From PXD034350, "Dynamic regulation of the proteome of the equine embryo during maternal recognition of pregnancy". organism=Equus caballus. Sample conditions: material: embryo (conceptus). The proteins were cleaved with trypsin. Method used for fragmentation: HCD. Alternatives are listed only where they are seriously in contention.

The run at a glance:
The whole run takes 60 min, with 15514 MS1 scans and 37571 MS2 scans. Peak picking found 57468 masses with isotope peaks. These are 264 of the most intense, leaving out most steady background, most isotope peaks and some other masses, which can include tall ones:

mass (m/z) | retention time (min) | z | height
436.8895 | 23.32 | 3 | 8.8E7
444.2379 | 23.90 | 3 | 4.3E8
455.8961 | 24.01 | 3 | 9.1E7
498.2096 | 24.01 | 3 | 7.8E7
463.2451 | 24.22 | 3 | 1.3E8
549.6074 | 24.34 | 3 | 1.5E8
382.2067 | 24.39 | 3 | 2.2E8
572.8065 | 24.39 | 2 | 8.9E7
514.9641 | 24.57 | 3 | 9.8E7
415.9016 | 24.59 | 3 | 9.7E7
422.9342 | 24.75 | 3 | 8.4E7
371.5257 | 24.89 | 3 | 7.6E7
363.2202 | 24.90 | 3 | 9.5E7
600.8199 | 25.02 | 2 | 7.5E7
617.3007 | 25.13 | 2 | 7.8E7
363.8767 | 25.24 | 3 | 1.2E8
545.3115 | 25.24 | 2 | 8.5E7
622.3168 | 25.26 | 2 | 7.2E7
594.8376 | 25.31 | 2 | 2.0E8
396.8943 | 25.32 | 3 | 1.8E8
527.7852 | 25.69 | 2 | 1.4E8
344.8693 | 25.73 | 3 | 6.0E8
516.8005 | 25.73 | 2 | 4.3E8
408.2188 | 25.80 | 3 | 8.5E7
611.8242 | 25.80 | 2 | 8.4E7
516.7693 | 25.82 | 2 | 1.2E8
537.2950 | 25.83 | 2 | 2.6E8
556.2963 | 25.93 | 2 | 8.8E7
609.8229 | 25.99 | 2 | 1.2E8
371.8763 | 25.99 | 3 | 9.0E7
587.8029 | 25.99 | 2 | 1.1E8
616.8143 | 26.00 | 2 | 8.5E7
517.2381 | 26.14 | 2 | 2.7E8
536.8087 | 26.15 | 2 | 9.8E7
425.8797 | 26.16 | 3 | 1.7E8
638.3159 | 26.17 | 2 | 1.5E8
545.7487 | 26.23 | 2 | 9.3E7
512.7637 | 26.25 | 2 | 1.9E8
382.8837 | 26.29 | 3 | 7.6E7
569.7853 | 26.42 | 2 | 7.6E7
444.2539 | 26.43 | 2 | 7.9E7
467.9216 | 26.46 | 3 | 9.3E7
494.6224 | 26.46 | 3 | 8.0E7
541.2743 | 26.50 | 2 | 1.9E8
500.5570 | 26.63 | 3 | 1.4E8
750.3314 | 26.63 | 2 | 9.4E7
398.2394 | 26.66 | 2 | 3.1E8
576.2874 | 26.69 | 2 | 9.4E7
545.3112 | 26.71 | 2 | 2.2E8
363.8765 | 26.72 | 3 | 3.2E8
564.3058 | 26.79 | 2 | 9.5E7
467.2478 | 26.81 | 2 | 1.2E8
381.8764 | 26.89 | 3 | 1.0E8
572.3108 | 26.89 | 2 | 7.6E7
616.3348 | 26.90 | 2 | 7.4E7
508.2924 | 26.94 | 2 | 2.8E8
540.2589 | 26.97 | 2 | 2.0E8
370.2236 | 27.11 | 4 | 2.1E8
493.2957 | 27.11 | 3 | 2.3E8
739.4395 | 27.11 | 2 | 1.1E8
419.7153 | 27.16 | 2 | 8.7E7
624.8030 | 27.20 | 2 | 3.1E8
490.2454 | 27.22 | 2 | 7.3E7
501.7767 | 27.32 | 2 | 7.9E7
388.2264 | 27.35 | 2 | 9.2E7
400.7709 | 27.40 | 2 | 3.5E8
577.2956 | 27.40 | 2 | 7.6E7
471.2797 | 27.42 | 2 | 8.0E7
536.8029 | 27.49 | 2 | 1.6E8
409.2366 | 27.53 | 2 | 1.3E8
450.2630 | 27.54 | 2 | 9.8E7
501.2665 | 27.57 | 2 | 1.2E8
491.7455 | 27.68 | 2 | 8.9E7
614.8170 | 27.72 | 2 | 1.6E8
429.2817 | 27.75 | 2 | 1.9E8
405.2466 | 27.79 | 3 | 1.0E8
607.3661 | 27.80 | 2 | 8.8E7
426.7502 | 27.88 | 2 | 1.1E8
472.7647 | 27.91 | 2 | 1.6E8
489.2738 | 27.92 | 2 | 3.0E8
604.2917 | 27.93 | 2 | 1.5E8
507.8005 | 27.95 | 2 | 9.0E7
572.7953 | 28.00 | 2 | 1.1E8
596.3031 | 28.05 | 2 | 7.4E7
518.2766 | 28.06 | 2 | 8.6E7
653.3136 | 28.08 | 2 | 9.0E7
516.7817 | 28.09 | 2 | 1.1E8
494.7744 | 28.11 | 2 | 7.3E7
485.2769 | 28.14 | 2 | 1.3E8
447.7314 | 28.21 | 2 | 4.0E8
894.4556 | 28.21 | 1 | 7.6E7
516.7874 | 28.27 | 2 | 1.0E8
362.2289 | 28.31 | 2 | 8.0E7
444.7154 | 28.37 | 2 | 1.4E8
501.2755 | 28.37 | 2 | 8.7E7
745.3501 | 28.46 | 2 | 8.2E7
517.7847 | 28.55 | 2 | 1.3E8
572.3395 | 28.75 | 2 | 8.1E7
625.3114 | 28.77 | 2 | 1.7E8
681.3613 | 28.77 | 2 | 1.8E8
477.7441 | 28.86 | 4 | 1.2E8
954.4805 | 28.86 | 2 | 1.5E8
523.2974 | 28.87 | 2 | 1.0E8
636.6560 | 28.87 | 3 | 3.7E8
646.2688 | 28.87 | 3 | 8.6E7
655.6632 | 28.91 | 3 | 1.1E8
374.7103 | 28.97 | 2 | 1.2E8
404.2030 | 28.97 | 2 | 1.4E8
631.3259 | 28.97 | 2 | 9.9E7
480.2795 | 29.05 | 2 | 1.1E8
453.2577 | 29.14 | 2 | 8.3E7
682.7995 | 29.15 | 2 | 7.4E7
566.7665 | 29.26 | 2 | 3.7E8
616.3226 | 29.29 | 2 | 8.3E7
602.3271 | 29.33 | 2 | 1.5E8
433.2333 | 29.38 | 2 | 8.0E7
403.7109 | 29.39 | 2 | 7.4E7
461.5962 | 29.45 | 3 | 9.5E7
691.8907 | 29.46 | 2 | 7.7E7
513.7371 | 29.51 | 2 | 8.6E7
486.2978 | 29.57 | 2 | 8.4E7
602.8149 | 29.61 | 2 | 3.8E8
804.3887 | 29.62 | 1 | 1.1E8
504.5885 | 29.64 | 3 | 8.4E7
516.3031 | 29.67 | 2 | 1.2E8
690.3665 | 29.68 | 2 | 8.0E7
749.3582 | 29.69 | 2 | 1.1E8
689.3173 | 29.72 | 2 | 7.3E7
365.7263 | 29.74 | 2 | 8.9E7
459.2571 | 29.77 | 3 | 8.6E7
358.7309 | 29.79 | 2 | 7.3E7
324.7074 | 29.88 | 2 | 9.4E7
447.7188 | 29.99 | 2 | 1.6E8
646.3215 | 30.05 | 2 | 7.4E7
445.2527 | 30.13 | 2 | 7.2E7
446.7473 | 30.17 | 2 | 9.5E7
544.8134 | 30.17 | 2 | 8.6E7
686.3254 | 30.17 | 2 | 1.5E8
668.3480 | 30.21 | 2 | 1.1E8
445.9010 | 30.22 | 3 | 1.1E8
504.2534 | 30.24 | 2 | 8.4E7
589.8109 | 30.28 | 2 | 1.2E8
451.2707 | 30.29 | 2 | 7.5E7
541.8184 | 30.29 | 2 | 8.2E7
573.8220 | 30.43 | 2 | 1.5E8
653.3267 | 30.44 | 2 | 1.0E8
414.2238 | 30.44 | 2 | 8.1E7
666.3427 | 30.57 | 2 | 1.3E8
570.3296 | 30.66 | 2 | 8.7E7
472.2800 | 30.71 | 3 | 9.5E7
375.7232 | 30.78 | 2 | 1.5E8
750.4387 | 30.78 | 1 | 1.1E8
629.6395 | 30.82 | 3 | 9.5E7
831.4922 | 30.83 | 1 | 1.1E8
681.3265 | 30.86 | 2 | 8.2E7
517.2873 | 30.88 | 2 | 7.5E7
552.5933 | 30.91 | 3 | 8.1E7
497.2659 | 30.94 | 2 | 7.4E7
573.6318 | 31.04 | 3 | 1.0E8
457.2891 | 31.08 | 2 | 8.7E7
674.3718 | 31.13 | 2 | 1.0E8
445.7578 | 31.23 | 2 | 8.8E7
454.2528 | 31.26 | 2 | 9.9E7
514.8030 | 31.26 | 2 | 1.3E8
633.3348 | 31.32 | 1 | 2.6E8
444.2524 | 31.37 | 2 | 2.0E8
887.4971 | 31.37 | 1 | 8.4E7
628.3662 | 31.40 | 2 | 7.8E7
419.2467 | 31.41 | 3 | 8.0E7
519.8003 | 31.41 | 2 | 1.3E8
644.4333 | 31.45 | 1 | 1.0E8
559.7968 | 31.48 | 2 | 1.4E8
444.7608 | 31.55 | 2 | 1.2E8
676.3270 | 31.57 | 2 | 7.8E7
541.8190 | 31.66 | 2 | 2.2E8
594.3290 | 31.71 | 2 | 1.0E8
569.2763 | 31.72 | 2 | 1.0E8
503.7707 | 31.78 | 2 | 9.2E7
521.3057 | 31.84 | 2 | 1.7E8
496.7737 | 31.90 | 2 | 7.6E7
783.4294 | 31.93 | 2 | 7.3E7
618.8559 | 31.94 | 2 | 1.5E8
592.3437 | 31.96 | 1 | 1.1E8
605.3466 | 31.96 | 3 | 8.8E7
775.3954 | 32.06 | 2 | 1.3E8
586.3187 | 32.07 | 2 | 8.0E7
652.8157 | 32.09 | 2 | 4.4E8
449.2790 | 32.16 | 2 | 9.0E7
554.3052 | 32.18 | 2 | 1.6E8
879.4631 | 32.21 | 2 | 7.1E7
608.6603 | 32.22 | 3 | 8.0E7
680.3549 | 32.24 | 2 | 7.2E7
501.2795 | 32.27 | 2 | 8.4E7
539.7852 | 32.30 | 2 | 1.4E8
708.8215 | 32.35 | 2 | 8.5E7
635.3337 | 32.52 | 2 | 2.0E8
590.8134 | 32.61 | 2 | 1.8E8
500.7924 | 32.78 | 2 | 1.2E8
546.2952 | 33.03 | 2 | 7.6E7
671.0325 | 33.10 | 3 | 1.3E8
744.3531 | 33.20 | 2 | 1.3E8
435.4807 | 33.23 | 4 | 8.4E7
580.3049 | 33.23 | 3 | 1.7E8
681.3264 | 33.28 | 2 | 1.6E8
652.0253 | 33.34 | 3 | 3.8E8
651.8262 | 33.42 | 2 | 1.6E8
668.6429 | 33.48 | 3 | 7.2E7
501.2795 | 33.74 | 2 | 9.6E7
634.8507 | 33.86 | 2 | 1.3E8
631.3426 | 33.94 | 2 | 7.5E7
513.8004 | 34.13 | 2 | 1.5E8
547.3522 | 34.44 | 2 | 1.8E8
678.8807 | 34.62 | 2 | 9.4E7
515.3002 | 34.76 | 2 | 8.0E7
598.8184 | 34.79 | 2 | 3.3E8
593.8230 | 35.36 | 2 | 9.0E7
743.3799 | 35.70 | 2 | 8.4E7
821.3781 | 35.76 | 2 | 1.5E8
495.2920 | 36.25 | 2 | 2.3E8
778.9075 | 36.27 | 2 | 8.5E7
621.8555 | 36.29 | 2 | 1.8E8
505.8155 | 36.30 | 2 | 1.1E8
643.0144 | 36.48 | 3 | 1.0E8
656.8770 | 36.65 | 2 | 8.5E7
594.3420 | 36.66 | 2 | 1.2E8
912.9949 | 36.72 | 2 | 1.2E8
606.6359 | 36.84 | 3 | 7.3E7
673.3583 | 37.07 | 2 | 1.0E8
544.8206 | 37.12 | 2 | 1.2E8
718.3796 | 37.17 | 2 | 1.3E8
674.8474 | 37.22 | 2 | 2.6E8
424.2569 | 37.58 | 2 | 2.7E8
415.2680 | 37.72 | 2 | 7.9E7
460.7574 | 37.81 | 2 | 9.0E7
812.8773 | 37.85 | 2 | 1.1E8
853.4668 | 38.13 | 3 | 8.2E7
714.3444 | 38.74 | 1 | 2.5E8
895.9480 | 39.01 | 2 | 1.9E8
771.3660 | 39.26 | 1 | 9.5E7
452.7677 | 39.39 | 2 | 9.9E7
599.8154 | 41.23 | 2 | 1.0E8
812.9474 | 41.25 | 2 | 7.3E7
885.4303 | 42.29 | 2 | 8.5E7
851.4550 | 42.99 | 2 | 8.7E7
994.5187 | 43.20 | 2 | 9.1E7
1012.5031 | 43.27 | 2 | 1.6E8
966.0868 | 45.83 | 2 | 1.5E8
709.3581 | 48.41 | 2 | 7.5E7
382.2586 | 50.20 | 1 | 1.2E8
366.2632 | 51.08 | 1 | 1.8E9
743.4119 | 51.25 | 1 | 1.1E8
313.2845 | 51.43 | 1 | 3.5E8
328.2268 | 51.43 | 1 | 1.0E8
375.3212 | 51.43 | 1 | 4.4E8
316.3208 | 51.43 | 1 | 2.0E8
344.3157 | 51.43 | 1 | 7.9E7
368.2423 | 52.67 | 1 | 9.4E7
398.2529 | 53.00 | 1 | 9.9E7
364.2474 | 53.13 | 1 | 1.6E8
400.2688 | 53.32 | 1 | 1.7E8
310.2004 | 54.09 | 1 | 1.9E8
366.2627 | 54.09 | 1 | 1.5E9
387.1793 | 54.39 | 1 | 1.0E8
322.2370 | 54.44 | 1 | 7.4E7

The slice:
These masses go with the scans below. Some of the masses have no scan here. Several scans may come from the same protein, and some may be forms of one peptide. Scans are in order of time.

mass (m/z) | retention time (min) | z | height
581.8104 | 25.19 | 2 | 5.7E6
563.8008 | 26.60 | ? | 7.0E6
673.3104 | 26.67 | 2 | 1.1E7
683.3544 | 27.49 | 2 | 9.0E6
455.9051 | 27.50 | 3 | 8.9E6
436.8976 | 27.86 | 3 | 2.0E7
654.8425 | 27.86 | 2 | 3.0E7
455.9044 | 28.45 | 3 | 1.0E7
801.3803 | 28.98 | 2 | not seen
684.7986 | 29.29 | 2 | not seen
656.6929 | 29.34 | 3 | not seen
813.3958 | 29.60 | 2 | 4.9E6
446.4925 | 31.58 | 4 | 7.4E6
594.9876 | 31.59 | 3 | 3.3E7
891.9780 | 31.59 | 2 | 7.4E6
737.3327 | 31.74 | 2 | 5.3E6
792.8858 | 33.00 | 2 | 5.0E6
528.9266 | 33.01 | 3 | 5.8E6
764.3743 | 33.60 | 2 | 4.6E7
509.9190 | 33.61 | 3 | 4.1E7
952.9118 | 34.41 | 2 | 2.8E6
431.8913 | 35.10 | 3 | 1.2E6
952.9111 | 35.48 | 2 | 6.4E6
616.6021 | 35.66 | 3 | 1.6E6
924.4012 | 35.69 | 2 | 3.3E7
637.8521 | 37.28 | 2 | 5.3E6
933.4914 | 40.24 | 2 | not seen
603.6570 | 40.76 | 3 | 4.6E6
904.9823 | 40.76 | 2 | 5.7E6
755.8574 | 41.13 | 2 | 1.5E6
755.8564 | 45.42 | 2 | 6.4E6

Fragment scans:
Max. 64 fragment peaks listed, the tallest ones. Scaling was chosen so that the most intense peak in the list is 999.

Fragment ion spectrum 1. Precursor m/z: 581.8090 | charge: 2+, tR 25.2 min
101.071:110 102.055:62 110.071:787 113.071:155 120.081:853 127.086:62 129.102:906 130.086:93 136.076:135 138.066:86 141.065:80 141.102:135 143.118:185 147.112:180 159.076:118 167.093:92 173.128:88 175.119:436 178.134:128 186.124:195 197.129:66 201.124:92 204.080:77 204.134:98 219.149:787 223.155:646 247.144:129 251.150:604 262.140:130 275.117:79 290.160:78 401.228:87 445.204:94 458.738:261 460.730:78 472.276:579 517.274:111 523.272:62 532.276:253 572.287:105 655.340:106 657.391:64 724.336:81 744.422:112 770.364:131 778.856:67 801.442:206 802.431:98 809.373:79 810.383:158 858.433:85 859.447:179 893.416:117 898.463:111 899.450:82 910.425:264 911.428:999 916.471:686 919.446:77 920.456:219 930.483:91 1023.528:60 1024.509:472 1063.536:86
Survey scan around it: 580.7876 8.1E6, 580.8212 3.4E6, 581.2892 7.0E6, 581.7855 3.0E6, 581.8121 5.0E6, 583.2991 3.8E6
Top hit: unknown

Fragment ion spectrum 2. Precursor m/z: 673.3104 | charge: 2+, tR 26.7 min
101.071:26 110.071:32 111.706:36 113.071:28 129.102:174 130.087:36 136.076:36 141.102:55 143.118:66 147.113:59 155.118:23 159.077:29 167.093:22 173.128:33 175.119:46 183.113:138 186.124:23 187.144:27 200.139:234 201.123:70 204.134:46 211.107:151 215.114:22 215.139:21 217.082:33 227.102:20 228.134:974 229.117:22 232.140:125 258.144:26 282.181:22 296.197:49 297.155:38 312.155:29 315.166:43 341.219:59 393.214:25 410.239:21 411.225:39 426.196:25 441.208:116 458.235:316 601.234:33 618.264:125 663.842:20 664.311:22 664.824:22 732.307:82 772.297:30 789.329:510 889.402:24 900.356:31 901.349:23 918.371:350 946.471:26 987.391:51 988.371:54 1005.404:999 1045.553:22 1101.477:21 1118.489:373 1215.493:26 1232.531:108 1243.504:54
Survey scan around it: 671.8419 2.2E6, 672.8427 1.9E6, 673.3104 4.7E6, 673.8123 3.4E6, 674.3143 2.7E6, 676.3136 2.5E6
Top hit: INISEGNC[Carbamidomethyl]PE[Carbamidomethyl]R
Estimated probability: 0.55
Also possible: none of these, probability 0.45
Protein: Poly(rC) binding protein 2 (PCBP2, A0A3Q2H8C6), if the peptide is right
Ion assignments:
  173.128 internal-IS-CO
  175.119 y1
  183.113 internal-IS-H2O
  200.139 a2
  201.123 internal-IS
  211.107 b2-NH3
  217.082 internal-SE
  228.134 b2
  297.155 internal-NIS-H2O
  315.166 internal-NIS
  341.219 b3
  410.239 b4-H2O
  411.225 b4-NH3
  441.208 y3-NH3
  458.235 y3
  601.234 y4-NH3
  618.264 y4
  664.311 p-H2O(2+)
  732.307 y5
  772.297 y6-NH3
  789.329 y6
  900.356 y7-H2O
  901.349 y7-NH3
  918.371 y7
  987.391 y8-H2O
  988.371 y8-NH3
  1005.404 y8
  1118.489 y9
  1215.493 y10-NH3
  1232.531 y10

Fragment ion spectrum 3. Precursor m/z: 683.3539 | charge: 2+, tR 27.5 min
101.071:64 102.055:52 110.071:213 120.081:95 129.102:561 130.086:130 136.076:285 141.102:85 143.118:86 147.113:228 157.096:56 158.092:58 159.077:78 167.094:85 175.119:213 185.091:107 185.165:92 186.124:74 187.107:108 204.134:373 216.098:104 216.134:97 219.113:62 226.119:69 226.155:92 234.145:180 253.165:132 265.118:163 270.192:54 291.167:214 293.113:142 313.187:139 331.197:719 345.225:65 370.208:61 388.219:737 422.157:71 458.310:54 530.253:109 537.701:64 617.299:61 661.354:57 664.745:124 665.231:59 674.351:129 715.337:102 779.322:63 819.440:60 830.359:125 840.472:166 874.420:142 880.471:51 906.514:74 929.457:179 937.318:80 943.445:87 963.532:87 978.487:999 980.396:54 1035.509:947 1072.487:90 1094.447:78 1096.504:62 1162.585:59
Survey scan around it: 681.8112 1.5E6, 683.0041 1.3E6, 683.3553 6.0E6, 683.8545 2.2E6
Top hit: IRYE[Carbamidomethyl]SLTDPSK
Estimated probability: 0.35
Also possible: none of these, probability 0.65
Protein: Heat shock protein HSP 90-beta (HSP90AB1, Q9GKX8) (or a close relative), if the peptide is right
Ion assignments:
  129.102 y1-H2O
  130.086 y1-NH3
  136.076 Imm-Y
  147.113 y1
  216.134 y2-H2O
  234.145 y2
  253.165 b2-NH3
  270.192 b2
  313.187 y3-H2O
  331.197 y3
  674.351 p-H2O(2+)
  819.440 b6
  1035.509 b8

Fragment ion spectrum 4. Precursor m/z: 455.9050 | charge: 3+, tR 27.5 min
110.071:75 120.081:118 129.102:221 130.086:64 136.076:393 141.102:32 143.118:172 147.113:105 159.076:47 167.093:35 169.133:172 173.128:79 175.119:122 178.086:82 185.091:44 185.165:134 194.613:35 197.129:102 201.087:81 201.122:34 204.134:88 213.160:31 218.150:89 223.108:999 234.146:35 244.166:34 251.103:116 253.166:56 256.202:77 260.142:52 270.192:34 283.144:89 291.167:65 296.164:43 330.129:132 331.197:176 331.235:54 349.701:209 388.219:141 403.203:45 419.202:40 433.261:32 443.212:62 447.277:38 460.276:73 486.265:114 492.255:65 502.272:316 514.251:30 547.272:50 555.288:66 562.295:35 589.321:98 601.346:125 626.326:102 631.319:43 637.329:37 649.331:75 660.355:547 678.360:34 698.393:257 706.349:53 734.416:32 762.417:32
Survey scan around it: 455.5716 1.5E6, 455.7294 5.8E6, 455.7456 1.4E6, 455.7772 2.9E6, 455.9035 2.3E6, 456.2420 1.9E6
Top hit: IRYESLTD[Carbamidomethyl]PSK
Estimated probability: 0.50
Also possible: none of these, probability 0.50
Protein: Heat shock protein HSP 90-beta (HSP90AB1, Q9GKX8) (or a close relative), if the peptide is right
Ion assignments:
  129.102 y1-H2O
  130.086 y1-NH3
  136.076 Imm-Y
  147.113 y1
  234.146 y2
  253.166 b2-NH3
  270.192 b2
  331.197 y3
  433.261 b3
  562.295 b4
  631.319 b5-H2O
  649.331 b5
  734.416 a6
  762.417 b6

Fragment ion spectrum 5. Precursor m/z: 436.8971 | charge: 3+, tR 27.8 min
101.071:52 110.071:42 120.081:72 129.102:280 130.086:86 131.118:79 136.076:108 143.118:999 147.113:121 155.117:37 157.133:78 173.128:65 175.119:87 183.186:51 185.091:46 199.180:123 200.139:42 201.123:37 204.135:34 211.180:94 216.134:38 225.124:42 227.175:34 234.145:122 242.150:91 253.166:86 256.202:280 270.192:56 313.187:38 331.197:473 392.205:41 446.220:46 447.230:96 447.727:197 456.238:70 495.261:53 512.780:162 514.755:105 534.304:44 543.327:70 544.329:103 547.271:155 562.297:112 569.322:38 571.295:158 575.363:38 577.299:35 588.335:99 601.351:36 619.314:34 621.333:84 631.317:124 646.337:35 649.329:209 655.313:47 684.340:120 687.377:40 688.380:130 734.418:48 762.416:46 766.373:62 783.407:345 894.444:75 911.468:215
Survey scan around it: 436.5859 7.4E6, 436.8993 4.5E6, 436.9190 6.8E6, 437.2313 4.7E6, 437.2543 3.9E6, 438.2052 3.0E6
Top hit: IRYESLTDPSK
Estimated probability: 0.99
Protein: Heat shock protein HSP 90-beta (HSP90AB1, Q9GKX8) (or a close relative)
Ion assignments:
  129.102 y1-H2O
  130.086 y1-NH3
  136.076 Imm-Y
  147.113 y1
  216.134 y2-H2O
  234.145 y2
  253.166 b2-NH3
  270.192 b2
  313.187 y3-H2O
  331.197 y3
  446.220 y4
  534.304 a4
  547.271 y5
  562.297 b4
  621.333 a5
  631.317 b5-H2O
  649.329 b5
  734.418 a6
  762.416 b6

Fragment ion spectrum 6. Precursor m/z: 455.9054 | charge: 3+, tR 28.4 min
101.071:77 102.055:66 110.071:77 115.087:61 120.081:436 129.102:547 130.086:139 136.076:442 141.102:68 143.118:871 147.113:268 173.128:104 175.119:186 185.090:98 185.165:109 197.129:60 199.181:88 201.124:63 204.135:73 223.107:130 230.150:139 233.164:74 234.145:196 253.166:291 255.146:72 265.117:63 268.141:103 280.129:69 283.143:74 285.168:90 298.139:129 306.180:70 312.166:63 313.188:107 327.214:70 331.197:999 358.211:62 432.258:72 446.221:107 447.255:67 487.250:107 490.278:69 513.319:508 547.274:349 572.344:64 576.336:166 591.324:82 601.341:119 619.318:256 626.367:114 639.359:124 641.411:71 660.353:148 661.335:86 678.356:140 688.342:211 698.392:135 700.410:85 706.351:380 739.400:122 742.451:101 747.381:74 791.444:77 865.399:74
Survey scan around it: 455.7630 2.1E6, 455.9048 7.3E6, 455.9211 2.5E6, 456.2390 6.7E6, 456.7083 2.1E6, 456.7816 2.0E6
Compared with scan 5, this peptide measures about 57.02 Da heavier. Shared peaks include that scan's y1, y2, y3, y4 and y5. Moved by the same mass: scan 5's b2 to 327.214, b4 to 619.318, b5 to 706.351.
Top hit: [Carbamidomethyl]-IRYESLTDPSK
Estimated probability: 0.70
Also possible: none of these, probability 0.30
Protein: Heat shock protein HSP 90-beta (HSP90AB1, Q9GKX8) (or a close relative), if the peptide is right
Ion assignments:
  102.055 Imm-E
  129.102 y1-H2O
  130.086 y1-NH3
  136.076 Imm-Y
  143.118 a1
  147.113 y1
  173.128 internal-SL-CO
  185.090 internal-PS
  201.124 internal-SL
  234.145 y2
  313.188 y3-H2O
  327.214 b2
  331.197 y3
  446.221 y4
  490.278 b3
  547.274 y5
  591.324 a4
  619.318 b4
  660.353 y6
  678.356 a5
  688.342 b5-H2O
  706.351 b5
  747.381 y7

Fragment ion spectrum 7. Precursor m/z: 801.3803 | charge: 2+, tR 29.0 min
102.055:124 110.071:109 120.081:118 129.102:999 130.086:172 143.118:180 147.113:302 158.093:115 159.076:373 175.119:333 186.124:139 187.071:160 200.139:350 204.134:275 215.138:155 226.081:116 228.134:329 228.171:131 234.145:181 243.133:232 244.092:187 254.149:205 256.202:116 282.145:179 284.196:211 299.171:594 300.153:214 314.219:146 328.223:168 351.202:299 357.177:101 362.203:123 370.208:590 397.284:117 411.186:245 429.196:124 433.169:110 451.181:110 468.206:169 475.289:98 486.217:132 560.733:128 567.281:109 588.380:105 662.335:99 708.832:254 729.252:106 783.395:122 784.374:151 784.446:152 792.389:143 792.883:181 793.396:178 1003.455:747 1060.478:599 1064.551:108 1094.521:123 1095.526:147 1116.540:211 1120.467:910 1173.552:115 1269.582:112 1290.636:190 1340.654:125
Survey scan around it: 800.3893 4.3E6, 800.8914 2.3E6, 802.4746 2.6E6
Top hit: E[Carbamidomethyl]GLELPEDEEEKK
Estimated probability: 0.40
Also possible: [Carbamidomethyl]-EGLELPEDEEEKK, probability 0.20; EGLE[Carbamidomethyl]LPEDEEEKK, probability 0.10; none of these, probability 0.30
Same sequence; the site is what is uncertain.
Protein: Heat shock protein HSP 90-beta (HSP90AB1, Q9GKX8) (or a close relative), if the peptide is right
Ion assignments (top candidate):
  102.055 Imm-E
  129.102 y1-H2O
  130.086 y1-NH3
  147.113 y1
  159.076 a1
  226.081 b2-H2O
  244.092 b2
  282.145 internal-GLE-H2O
  300.153 internal-GLE
  357.177 b3
  468.206 b4-H2O
  486.217 b4
  662.335 y5
  729.252 internal-PEDEEE
  1003.455 y8
  1116.540 y9
  1340.654 y11-H2O

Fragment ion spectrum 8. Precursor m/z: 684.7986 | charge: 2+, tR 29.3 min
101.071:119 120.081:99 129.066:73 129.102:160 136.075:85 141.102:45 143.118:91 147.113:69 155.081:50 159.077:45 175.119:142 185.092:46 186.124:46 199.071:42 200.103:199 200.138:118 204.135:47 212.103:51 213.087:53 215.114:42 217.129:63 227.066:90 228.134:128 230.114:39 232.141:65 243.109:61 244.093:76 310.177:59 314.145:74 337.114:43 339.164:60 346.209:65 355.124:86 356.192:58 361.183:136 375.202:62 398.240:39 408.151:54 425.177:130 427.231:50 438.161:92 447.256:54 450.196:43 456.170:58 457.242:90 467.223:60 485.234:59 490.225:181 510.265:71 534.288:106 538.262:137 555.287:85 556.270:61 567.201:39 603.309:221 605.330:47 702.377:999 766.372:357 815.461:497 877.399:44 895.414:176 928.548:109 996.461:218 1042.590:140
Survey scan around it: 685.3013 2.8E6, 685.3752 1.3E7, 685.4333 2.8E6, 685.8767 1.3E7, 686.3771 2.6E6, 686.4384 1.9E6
Top hit: EDQTEYLEE[Carbamidomethyl]R
Estimated probability: 0.70
Also possible: none of these, probability 0.30
Protein: Heat shock protein HSP 90-beta (HSP90AB1, Q9GKX8) (or a close relative), if the peptide is right
Ion assignments:
  101.071 Imm-Q
  136.075 Imm-Y
  175.119 y1
  227.066 b2-H2O
  355.124 b3-H2O
  361.183 y2
  456.170 b4-H2O
  490.225 y3
  603.309 y4
  766.372 y5
  877.399 y6-H2O
  895.414 y6
  996.461 y7

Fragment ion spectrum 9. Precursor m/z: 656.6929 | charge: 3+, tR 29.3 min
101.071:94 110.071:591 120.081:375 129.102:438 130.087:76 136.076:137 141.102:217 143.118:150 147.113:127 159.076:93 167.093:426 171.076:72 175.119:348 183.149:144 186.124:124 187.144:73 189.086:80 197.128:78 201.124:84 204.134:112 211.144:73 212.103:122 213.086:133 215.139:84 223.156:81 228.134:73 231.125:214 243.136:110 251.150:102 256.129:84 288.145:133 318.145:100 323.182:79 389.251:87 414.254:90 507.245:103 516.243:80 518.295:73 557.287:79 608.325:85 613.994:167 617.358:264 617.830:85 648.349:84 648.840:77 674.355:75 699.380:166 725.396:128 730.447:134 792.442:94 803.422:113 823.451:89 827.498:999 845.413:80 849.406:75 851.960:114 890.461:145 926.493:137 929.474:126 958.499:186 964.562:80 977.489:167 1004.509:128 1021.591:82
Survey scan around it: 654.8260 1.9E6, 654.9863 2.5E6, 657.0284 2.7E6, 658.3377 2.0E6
Top hit: KH[Carbamidomethyl]LEINPDHPIVETLR
Estimated probability: 0.60
Also possible: K[Carbamidomethyl]HLEINPDHPIVETLR, probability 0.05; none of these, probability 0.35
Same sequence; the site is what is uncertain.
Protein: Heat shock protein HSP 90-beta (HSP90AB1, Q9GKX8), if the peptide is right
Ion assignments (top candidate):
  110.071 Imm-H
  175.119 y1
  186.124 y3-H2O(2+)
  323.182 b2
  389.251 y3
  414.254 y7(2+)
  518.295 y4
  613.994 y15(3+)
  617.358 y5
  730.447 y6
  792.442 b6
  823.451 y14(2+)
  827.498 y7
  964.562 y8
  1004.509 b8

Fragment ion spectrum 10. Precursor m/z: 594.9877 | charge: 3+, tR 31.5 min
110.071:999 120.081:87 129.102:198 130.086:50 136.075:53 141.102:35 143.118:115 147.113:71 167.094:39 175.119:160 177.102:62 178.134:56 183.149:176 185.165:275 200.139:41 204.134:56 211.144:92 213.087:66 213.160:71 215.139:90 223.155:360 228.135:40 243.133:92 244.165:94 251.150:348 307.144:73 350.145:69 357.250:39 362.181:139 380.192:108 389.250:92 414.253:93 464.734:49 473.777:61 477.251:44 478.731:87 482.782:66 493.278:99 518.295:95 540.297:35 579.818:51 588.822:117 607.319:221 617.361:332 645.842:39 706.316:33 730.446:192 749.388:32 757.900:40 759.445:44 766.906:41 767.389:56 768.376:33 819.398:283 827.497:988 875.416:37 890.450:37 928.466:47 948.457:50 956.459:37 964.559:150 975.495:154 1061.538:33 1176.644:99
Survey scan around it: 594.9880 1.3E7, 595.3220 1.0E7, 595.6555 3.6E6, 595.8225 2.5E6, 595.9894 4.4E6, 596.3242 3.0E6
Top hit: HLEINPDHPIVETLR
Estimated probability: 0.99
Protein: Heat shock protein HSP 90-beta (HSP90AB1, Q9GKX8)
Ion assignments:
  110.071 Imm-H
  175.119 y1
  183.149 internal-PI-CO
  185.165 internal-IV-CO
  200.139 internal-IN-CO
  211.144 internal-PI
  213.087 internal-PD
  213.160 internal-IV
  215.139 internal-TL
  223.155 a2
  228.135 internal-IN
  243.133 internal-LE
  251.150 b2
  350.145 internal-PDH
  362.181 b3-H2O
  380.192 b3
  389.250 y3
  414.253 y7(2+)
  473.777 y8-H2O(2+)
  478.731 b8(2+)
  482.782 y8(2+)
  493.278 b4
  518.295 y4
  540.297 y9(2+)
  579.818 y10-H2O(2+)
  588.822 y10(2+)
  607.319 b5
  617.361 y5
  645.842 y11(2+)
  730.446 y6
  757.900 y13-H2O(2+)
  766.906 y13(2+)
  819.398 b7
  827.497 y7
  928.466 a8
  956.459 b8
  964.559 y8
  1176.644 y10

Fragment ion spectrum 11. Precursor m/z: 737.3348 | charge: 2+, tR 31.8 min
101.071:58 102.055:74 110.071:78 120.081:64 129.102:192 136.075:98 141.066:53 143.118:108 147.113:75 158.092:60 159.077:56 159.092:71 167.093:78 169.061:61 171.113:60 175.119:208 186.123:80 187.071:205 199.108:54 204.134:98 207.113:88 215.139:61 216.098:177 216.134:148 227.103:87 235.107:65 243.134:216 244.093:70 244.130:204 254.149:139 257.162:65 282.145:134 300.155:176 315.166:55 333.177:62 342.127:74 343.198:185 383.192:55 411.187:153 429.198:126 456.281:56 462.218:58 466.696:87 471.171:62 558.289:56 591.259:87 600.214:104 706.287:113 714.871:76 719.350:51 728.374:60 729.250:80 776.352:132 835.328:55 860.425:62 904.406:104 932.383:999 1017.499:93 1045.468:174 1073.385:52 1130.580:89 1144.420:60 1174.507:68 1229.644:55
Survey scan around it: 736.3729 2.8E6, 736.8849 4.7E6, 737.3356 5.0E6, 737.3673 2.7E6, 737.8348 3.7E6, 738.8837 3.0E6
Top hit: EGLELPEDEEE[Carbamidomethyl]K
Estimated probability: 0.75
Also possible: none of these, probability 0.25
Protein: Heat shock protein HSP 90-beta (HSP90AB1, Q9GKX8) (or a close relative), if the peptide is right
Ion assignments:
  102.055 a1
  129.102 y1-H2O
  143.118 internal-GL-CO
  147.113 y1
  159.077 a2
  169.061 b2-H2O
  171.113 internal-GL
  187.071 b2
  199.108 internal-PE-CO
  215.139 internal-LE-CO
  227.103 internal-PE
  243.134 internal-LE
  282.145 b3-H2O
  300.155 b3
  315.166 y2-H2O
  333.177 y2
  342.127 internal-PED
  411.187 b4-H2O
  429.198 b4
  462.218 y3
  466.696 y7(2+)
  471.171 internal-PEDE
  591.259 y4
  600.214 internal-PEDEE
  706.287 y5
  835.328 y6
  932.383 y7
  1045.468 y8
  1174.507 y9

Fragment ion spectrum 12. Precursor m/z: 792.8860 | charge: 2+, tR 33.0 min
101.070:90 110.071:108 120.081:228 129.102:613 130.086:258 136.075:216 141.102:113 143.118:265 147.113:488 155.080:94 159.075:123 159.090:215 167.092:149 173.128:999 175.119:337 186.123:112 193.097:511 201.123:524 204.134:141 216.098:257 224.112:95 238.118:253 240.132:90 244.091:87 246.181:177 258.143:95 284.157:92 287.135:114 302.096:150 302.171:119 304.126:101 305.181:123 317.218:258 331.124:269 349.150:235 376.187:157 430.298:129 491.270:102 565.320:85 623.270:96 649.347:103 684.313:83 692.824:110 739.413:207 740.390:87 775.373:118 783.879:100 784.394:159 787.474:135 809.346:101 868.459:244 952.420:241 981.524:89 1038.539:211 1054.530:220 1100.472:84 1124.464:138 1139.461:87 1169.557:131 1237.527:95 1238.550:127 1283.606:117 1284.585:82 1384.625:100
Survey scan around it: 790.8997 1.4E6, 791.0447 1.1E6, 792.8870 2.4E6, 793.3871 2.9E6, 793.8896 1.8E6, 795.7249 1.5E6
Top hit: SLTNDWEDH[Carbamidomethyl]LAVK
Estimated probability: 0.45
Also possible: SLTNDWED[Carbamidomethyl]HLAVK, probability 0.25; none of these, probability 0.30
Same sequence; the site is what is uncertain.
Protein: Heat shock protein HSP 90-beta (HSP90AB1, Q9GKX8) (or a close relative), if the peptide is right
Ion assignments (top candidate):
  110.071 Imm-H
  129.102 y1-H2O
  130.086 y1-NH3
  147.113 y1
  159.090 Imm-W
  173.128 a2
  201.123 b2
  246.181 y2
  284.157 b3-H2O
  302.171 b3
  317.218 y3
  331.124 internal-TND
  430.298 y4
  684.313 y11-NH3(2+)
  692.824 y11(2+)
  739.413 y6
  783.879 p-H2O(2+)
  868.459 y7
  1054.530 y8
  1169.557 y9
  1283.606 y10

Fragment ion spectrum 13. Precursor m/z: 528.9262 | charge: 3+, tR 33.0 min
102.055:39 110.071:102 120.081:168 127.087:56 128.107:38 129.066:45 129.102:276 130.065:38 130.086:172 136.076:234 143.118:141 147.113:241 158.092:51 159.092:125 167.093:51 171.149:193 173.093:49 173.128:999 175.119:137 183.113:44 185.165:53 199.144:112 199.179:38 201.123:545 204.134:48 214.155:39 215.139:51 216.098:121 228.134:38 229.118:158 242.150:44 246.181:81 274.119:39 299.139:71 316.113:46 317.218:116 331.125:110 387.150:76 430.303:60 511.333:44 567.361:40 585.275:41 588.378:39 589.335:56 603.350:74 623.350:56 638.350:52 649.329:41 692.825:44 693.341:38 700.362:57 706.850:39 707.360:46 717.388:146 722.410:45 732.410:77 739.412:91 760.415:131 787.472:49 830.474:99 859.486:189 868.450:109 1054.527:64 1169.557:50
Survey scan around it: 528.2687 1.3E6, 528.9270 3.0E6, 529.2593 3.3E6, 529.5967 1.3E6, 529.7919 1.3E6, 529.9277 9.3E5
Top hit: SLTNDWED[Carbamidomethyl]HLAVK
Estimated probability: 0.80
Also possible: none of these, probability 0.20
Protein: Heat shock protein HSP 90-beta (HSP90AB1, Q9GKX8) (or a close relative), if the peptide is right
Ion assignments:
  102.055 Imm-E
  110.071 Imm-H
  129.102 y1-H2O
  130.086 y1-NH3
  147.113 y1
  159.092 Imm-W
  173.128 a2
  183.113 b2-H2O
  201.123 b2
  215.139 internal-LT
  216.098 internal-TN
  246.181 y2
  317.218 y3
  331.125 internal-TND
  430.303 y4
  567.361 y5
  692.825 y11(2+)
  739.412 y6
  868.450 y7
  1054.527 y8
  1169.557 y9

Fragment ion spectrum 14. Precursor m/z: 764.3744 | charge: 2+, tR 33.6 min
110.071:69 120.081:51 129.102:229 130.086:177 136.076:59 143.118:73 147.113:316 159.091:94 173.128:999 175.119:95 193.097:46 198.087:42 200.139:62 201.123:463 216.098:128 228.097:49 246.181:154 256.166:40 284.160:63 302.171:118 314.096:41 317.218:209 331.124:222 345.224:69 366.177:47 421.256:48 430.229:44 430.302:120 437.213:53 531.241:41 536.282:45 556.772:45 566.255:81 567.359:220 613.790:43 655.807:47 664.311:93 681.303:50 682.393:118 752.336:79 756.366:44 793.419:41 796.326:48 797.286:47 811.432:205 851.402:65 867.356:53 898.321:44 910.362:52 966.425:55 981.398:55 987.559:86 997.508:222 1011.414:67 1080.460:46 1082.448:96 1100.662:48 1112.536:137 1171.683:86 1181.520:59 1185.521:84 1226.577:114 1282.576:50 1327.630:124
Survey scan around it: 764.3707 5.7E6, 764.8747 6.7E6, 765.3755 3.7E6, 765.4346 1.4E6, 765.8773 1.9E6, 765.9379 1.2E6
Top hit: SLTNDWEDHLAVK
Estimated probability: 0.99
Protein: Heat shock protein HSP 90-beta (HSP90AB1, Q9GKX8) (or a close relative)
Ion assignments:
  110.071 Imm-H
  129.102 y1-H2O
  130.086 y1-NH3
  147.113 y1
  159.091 Imm-W
  173.128 a2
  198.087 internal-TN-H2O
  201.123 b2
  216.098 internal-TN
  246.181 y2
  284.160 b3-H2O
  302.171 b3
  317.218 y3
  331.124 internal-TND
  366.177 internal-DHL
  421.256 internal-HLAV
  430.302 y4
  437.213 internal-DHLA
  531.241 b5
  556.772 y9(2+)
  567.359 y5
  613.790 y10(2+)
  655.807 y11-NH3(2+)
  664.311 y11(2+)
  682.393 y6
  793.419 y7-H2O
  811.432 y7
  997.508 y8
  1112.536 y9
  1226.577 y10
  1282.576 b11
  1327.630 y11

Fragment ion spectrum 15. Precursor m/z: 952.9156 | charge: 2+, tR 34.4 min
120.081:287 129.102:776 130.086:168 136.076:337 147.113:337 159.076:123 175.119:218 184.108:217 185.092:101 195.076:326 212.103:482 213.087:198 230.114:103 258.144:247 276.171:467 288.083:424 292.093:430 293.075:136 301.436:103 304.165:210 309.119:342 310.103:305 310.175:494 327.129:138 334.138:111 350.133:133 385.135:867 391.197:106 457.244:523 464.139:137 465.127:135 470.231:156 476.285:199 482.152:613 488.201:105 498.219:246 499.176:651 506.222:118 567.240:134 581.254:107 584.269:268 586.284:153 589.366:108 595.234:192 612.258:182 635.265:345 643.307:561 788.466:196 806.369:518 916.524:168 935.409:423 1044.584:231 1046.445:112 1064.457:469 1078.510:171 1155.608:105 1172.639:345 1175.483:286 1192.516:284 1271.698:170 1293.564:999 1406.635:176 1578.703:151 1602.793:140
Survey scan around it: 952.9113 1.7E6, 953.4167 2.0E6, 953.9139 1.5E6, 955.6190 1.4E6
Top hit: NPDD[Carbamidomethyl]ITQEEYGEFYK
Estimated probability: 0.90
Protein: Heat shock protein HSP 90-beta (HSP90AB1, Q9GKX8)
Ion assignments:
  120.081 Imm-F
  129.102 y1-H2O
  130.086 y1-NH3
  136.076 Imm-Y
  147.113 y1
  184.108 a2
  185.092 internal-PD-CO
  195.076 b2-NH3
  212.103 b2
  213.087 internal-PD
  230.114 internal-TQ
  288.083 internal-DD[Carbamidomethyl]
  309.119 b3-H2O
  310.103 b3-NH3
  310.175 y2
  327.129 b3
  334.138 internal-GEF
  350.133 internal-EYG
  385.135 internal-PDD[Carbamidomethyl]
  457.244 y3
  482.152 b4-NH3
  488.201 internal-TQEE
  498.219 internal-PDD[Carbamidomethyl]I
  499.176 b4
  584.269 a5
  586.284 y4
  595.234 b5-NH3
  612.258 b5
  643.307 y5
  806.369 y6
  935.409 y7
  1046.445 y8-H2O
  1064.457 y8
  1175.483 y9-NH3
  1192.516 y9
  1293.564 y10
  1406.635 y11
  1578.703 y12

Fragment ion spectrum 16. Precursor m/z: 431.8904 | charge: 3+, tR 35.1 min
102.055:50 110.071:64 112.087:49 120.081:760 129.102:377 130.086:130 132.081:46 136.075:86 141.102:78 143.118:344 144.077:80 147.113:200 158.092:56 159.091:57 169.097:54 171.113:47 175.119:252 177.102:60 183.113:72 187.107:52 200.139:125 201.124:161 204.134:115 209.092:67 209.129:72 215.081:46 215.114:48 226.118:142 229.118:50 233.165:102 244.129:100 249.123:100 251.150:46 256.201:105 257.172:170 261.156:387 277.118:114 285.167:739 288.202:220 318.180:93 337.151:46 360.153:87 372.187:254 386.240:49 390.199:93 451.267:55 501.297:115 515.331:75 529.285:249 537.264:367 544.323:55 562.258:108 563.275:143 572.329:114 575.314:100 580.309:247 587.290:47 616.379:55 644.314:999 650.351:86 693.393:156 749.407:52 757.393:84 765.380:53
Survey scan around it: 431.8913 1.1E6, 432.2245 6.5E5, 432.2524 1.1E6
Top hit: [Carbamidomethyl]-RAPFDLFENK
Estimated probability: 0.70
Also possible: none of these, probability 0.30
Protein: Heat shock protein HSP 90-beta (HSP90AB1, Q9GKX8), if the peptide is right
Ion assignments:
  102.055 Imm-E
  112.087 Imm-R-NH3
  120.081 Imm-F
  129.102 y1-H2O
  130.086 y1-NH3
  141.102 internal-AP-CO
  147.113 y1
  169.097 internal-AP
  201.124 internal-DL-CO
  229.118 internal-DL
  244.129 y2-NH3
  249.123 internal-FE-CO
  257.172 a2
  261.156 y2
  277.118 internal-FE
  285.167 b2
  360.153 internal-PFD
  372.187 y3-H2O
  390.199 y3
  501.297 a4
  529.285 b4
  537.264 y4
  644.314 b5
  650.351 y5
  757.393 b6
  765.380 y6

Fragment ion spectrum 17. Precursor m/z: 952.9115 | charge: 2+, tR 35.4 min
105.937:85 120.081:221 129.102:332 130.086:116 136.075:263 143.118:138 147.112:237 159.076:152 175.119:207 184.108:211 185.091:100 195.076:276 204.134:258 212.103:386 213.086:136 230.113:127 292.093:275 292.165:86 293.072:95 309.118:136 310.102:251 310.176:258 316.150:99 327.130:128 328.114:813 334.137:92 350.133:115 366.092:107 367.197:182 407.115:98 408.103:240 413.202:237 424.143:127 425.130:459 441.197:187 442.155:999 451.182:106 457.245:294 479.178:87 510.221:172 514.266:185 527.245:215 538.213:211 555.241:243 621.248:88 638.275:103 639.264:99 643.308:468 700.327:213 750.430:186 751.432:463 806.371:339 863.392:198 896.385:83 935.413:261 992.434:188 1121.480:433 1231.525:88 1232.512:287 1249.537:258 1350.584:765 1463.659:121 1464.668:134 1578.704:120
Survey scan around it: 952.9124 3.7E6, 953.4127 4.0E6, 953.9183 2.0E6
Top hit: NPDDITQE[Carbamidomethyl]EYGEFYK
Estimated probability: 0.30
Also possible: NPDDITQEE[Carbamidomethyl]YGEFYK, probability 0.25; NPDDITQEEYGE[Carbamidomethyl]FYK, probability 0.15; none of these, probability 0.30
Same sequence; the site is what is uncertain.
Protein: Heat shock protein HSP 90-beta (HSP90AB1, Q9GKX8), if the peptide is right
Ion assignments (top candidate):
  120.081 Imm-F
  129.102 y1-H2O
  130.086 y1-NH3
  136.075 Imm-Y
  147.112 y1
  184.108 a2
  185.091 internal-PD-CO
  195.076 b2-NH3
  212.103 b2
  213.086 internal-PD
  230.113 internal-TQ
  292.165 y2-H2O
  309.118 b3-H2O
  310.102 b3-NH3
  310.176 y2
  327.130 b3
  328.114 internal-PDD
  334.137 internal-GEF
  350.133 internal-EYG
  424.143 b4-H2O
  425.130 b4-NH3
  441.197 internal-PDDI
  442.155 b4
  457.245 y3
  479.178 internal-E[Carbamidomethyl]EY
  527.245 a5
  538.213 b5-NH3
  555.241 b5
  638.275 b6-H2O
  639.264 b6-NH3
  643.308 y5
  806.371 y6
  935.413 y7
  1121.480 y8
  1231.525 y9-H2O
  1232.512 y9-NH3
  1249.537 y9
  1350.584 y10
  1463.659 y11
  1464.668 y11 isotope
  1578.704 y12

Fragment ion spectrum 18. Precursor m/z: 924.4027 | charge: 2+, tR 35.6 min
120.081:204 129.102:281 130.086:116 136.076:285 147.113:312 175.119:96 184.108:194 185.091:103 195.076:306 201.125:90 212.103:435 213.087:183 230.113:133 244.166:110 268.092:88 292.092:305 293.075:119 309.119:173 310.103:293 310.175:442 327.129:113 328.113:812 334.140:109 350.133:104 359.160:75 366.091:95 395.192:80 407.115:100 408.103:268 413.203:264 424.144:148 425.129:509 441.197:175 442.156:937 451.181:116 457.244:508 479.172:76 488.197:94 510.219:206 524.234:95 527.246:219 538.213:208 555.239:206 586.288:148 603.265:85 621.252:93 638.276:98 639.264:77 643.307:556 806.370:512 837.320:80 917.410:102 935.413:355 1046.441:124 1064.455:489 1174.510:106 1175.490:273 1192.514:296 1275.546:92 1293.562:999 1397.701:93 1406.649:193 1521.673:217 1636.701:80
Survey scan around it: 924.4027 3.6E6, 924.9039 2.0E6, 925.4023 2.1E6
Compared with scan 15, this peptide measures about 57.03 Da lighter. Recurring here: scan 15's y4, y5, y6, y7, y8, y9, y10 and y11. Shifted by that mass: that scan's b4 to 442.156, b5 to 555.239, y12 to 1521.673.
Top hit: NPDDITQEEYGEFYK
Estimated probability: 0.99
Protein: Heat shock protein HSP 90-beta (HSP90AB1, Q9GKX8)
Ion assignments:
  120.081 Imm-F
  129.102 y1-H2O
  130.086 y1-NH3
  136.076 Imm-Y
  147.113 y1
  184.108 a2
  185.091 internal-PD-CO
  195.076 b2-NH3
  212.103 b2
  213.087 internal-PD
  230.113 internal-TQ
  309.119 b3-H2O
  310.103 b3-NH3
  310.175 y2
  327.129 b3
  328.113 internal-PDD
  334.140 internal-GEF
  350.133 internal-EYG
  424.144 b4-H2O
  425.129 b4-NH3
  441.197 internal-PDDI
  442.156 b4
  457.244 y3
  488.197 internal-TQEE
  527.246 a5
  538.213 b5-NH3
  555.239 b5
  586.288 y4
  638.276 b6-H2O
  639.264 b6-NH3
  643.307 y5
  806.370 y6
  917.410 y7-H2O
  935.413 y7
  1046.441 y8-H2O
  1064.455 y8
  1174.510 y9-H2O
  1175.490 y9-NH3
  1192.514 y9
  1275.546 y10-H2O
  1293.562 y10
  1406.649 y11
  1521.673 y12
  1636.701 y13

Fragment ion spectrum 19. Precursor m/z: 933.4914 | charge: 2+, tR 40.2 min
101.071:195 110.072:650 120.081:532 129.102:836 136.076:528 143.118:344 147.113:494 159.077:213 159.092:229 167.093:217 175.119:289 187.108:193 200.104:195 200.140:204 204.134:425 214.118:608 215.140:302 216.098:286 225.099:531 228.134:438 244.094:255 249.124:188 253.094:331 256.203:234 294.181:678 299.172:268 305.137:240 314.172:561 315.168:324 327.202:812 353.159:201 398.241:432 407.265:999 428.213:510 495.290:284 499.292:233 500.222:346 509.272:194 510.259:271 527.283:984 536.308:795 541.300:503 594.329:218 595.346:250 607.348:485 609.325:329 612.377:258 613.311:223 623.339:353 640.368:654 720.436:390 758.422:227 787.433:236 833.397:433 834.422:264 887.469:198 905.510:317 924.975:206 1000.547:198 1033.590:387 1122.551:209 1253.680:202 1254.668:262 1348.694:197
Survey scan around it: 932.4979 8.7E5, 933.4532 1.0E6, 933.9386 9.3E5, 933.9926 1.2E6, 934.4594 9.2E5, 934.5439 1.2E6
Top hit: HSQFIGYPITLYLE[Carbamidomethyl]K
Estimated probability: 0.70
Also possible: none of these, probability 0.30
Protein: Heat shock protein HSP 90-beta (HSP90AB1, Q9GKX8), if the peptide is right
Ion assignments:
  101.071 Imm-Q
  110.072 Imm-H
  120.081 Imm-F
  129.102 y1-H2O
  136.076 Imm-Y
  147.113 y1
  225.099 b2
  315.168 y2-H2O
  353.159 b3
  500.222 b4
  609.325 y4
  613.311 b5
  833.397 b7
  924.975 p-NH3(2+)
  1033.590 y8
  1253.680 y10

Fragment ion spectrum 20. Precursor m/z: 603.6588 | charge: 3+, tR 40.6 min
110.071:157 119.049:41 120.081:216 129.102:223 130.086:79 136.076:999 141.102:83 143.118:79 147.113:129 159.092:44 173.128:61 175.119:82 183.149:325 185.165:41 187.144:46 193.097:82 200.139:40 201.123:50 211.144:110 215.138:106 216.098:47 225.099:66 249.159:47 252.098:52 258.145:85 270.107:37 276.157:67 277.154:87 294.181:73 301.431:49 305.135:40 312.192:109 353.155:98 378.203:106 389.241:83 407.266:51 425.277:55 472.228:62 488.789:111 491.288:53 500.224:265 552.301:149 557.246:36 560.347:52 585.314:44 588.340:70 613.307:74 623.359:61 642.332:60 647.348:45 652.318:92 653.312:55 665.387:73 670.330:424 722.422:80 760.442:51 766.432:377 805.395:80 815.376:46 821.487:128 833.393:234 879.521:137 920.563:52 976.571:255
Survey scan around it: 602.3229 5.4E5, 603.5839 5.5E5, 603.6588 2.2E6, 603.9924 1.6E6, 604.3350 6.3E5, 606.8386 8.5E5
Top hit: HSQFIGYPITLYLEK
Estimated probability: 0.99
Protein: Heat shock protein HSP 90-beta (HSP90AB1, Q9GKX8)
Ion assignments:
  110.071 Imm-H
  120.081 Imm-F
  129.102 y1-H2O
  130.086 y1-NH3
  136.076 Imm-Y
  147.113 y1
  183.149 internal-PI-CO
  187.144 internal-IT-CO
  211.144 internal-PI
  215.138 internal-IT
  216.098 internal-SQ
  225.099 b2
  249.159 internal-LY-CO
  258.145 y2-H2O
  276.157 y2
  277.154 internal-LY
  294.181 internal-PIT-H2O
  312.192 internal-PIT
  353.155 b3
  378.203 internal-TLY
  389.241 y3
  425.277 internal-PITL
  472.228 a4
  488.789 y8(2+)
  491.288 internal-ITLY
  500.224 b4
  552.301 y4
  585.314 a5
  588.340 internal-PITLY
  613.307 b5
  642.332 a6
  652.318 b6-H2O
  653.312 b6-NH3
  665.387 y5
  670.330 b6
  766.432 y6
  805.395 a7
  815.376 b7-H2O
  833.393 b7
  879.521 y7
  976.571 y8

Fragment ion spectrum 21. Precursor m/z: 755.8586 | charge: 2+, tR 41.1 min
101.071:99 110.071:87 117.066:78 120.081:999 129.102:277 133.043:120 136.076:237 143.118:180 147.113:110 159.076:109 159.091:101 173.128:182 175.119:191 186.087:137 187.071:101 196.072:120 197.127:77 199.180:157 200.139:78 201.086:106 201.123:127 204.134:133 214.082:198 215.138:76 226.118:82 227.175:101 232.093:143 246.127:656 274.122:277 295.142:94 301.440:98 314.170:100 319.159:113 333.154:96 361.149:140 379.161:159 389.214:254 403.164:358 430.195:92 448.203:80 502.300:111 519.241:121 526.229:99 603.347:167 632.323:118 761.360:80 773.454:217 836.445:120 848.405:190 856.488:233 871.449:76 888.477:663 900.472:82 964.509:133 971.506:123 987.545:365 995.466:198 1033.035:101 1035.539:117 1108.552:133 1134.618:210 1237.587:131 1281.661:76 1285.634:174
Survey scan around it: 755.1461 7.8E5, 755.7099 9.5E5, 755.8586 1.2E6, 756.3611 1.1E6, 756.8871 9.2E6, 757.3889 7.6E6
Top hit: C[Carbamidomethyl]LELFSELAED[Carbamidomethyl]K
Estimated probability: 0.70
Also possible: none of these, probability 0.30
Protein: Heat shock protein HSP 90-beta (HSP90AB1, Q9GKX8), if the peptide is right
Ion assignments:
  120.081 Imm-F
  129.102 y1-H2O
  133.043 a1
  147.113 y1
  246.127 a2
  274.122 b2
  314.170 internal-ELA
  319.159 y2
  403.164 b3
  430.195 y3-H2O
  448.203 y3
  519.241 y4
  632.323 y5
  761.360 y6
  848.405 y7
  995.466 y8
  1108.552 y9
  1237.587 y10

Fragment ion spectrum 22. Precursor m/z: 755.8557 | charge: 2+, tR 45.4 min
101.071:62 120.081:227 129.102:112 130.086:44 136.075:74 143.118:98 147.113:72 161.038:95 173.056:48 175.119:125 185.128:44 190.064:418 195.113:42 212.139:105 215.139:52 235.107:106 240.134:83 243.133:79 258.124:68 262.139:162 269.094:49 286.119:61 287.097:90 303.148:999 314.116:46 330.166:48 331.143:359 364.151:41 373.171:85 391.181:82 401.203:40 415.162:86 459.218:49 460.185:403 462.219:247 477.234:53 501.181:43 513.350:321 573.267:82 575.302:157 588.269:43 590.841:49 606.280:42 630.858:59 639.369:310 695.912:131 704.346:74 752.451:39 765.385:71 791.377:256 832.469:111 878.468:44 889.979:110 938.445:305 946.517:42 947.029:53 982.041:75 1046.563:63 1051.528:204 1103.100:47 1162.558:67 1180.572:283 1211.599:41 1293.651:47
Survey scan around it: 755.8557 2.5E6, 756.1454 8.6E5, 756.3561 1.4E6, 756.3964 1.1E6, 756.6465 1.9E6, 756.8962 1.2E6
Top hit: [Carbamidomethyl]-C[Carbamidomethyl]LELFSELAEDK
Estimated probability: 0.70
Also possible: none of these, probability 0.30
Protein: Heat shock protein HSP 90-beta (HSP90AB1, Q9GKX8), if the peptide is right
Ion assignments:
  120.081 Imm-F
  129.102 y1-H2O
  130.086 y1-NH3
  147.113 y1
  185.128 internal-LA
  190.064 a1
  215.139 internal-LE-CO
  235.107 internal-FS
  243.133 internal-LE
  262.139 y2
  303.148 a2
  330.166 internal-SEL
  331.143 b2
  364.151 internal-FSE
  373.171 y3-H2O
  391.181 y3
  401.203 internal-SELA
  460.185 b3
  462.219 y4
  477.234 internal-ELFS
  573.267 b4
  575.302 y5
  704.346 y6
  791.377 y7
  938.445 y8
  1051.528 y9
  1162.558 y10-H2O
  1180.572 y10
  1293.651 y11

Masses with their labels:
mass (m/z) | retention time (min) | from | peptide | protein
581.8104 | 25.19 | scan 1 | not assigned | -
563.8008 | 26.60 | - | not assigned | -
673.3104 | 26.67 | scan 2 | INISEGNC[Carbamidomethyl]PE[Carbamidomethyl]R (uncertain) | PCBP2, if the peptide is right
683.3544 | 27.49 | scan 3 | IRYE[Carbamidomethyl]SLTDPSK (only a guess) | HSP90AB1 (or a close relative), if the peptide is right
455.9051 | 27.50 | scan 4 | IRYESLTD[Carbamidomethyl]PSK (only a guess) | HSP90AB1 (or a close relative), if the peptide is right
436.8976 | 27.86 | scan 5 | IRYESLTDPSK | HSP90AB1 (or a close relative)
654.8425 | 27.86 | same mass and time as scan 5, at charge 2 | IRYESLTDPSK | HSP90AB1 (or a close relative)
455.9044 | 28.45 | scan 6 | [Carbamidomethyl]-IRYESLTDPSK (uncertain) | HSP90AB1 (or a close relative), if the peptide is right
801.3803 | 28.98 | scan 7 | E[Carbamidomethyl]GLELPEDEEEKK (only a guess) | HSP90AB1 (or a close relative), if the peptide is right
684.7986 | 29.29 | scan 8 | EDQTEYLEE[Carbamidomethyl]R (uncertain) | HSP90AB1 (or a close relative), if the peptide is right
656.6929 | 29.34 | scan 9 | KH[Carbamidomethyl]LEINPDHPIVETLR (uncertain) | HSP90AB1, if the peptide is right
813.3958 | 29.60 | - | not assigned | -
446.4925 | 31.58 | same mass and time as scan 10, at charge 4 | HLEINPDHPIVETLR | HSP90AB1
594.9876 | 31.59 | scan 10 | HLEINPDHPIVETLR | HSP90AB1
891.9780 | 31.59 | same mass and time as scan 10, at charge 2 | HLEINPDHPIVETLR | HSP90AB1
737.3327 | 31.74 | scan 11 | EGLELPEDEEE[Carbamidomethyl]K (uncertain) | HSP90AB1 (or a close relative), if the peptide is right
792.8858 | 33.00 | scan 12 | SLTNDWEDH[Carbamidomethyl]LAVK (only a guess) | HSP90AB1 (or a close relative), if the peptide is right
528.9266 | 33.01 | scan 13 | SLTNDWED[Carbamidomethyl]HLAVK (uncertain) | HSP90AB1 (or a close relative), if the peptide is right
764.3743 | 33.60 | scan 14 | SLTNDWEDHLAVK | HSP90AB1 (or a close relative)
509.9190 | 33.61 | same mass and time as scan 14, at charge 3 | SLTNDWEDHLAVK | HSP90AB1 (or a close relative)
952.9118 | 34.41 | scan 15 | NPDD[Carbamidomethyl]ITQEEYGEFYK | HSP90AB1
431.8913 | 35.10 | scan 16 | [Carbamidomethyl]-RAPFDLFENK (uncertain) | HSP90AB1, if the peptide is right
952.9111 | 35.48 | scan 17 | NPDDITQE[Carbamidomethyl]EYGEFYK (only a guess) | HSP90AB1, if the peptide is right
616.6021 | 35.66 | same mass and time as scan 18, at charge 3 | NPDDITQEEYGEFYK | HSP90AB1
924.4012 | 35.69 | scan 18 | NPDDITQEEYGEFYK | HSP90AB1
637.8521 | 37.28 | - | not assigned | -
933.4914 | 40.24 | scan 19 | HSQFIGYPITLYLE[Carbamidomethyl]K (uncertain) | HSP90AB1, if the peptide is right
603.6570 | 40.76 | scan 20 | HSQFIGYPITLYLEK | HSP90AB1
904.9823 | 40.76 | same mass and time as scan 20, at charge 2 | HSQFIGYPITLYLEK | HSP90AB1
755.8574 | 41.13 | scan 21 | C[Carbamidomethyl]LELFSELAED[Carbamidomethyl]K (uncertain) | HSP90AB1, if the peptide is right
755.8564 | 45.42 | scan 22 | [Carbamidomethyl]-C[Carbamidomethyl]LELFSELAEDK (uncertain) | HSP90AB1, if the peptide is right

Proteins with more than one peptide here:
- Scans 5, 10, 14, 15, 18 and 20: 5 peptides of Heat shock protein HSP 90-beta (HSP90AB1, Q9GKX8). These scans cover residues 54-64, 205-219, 292-319 and 625-639 of its 724 residues. 2 of the peptides could also come from a close relative. Scans 3, 4, 6, 7, 8, 9, 11, 12, 13, 16, 17, 19, 21 and 22 may belong here too.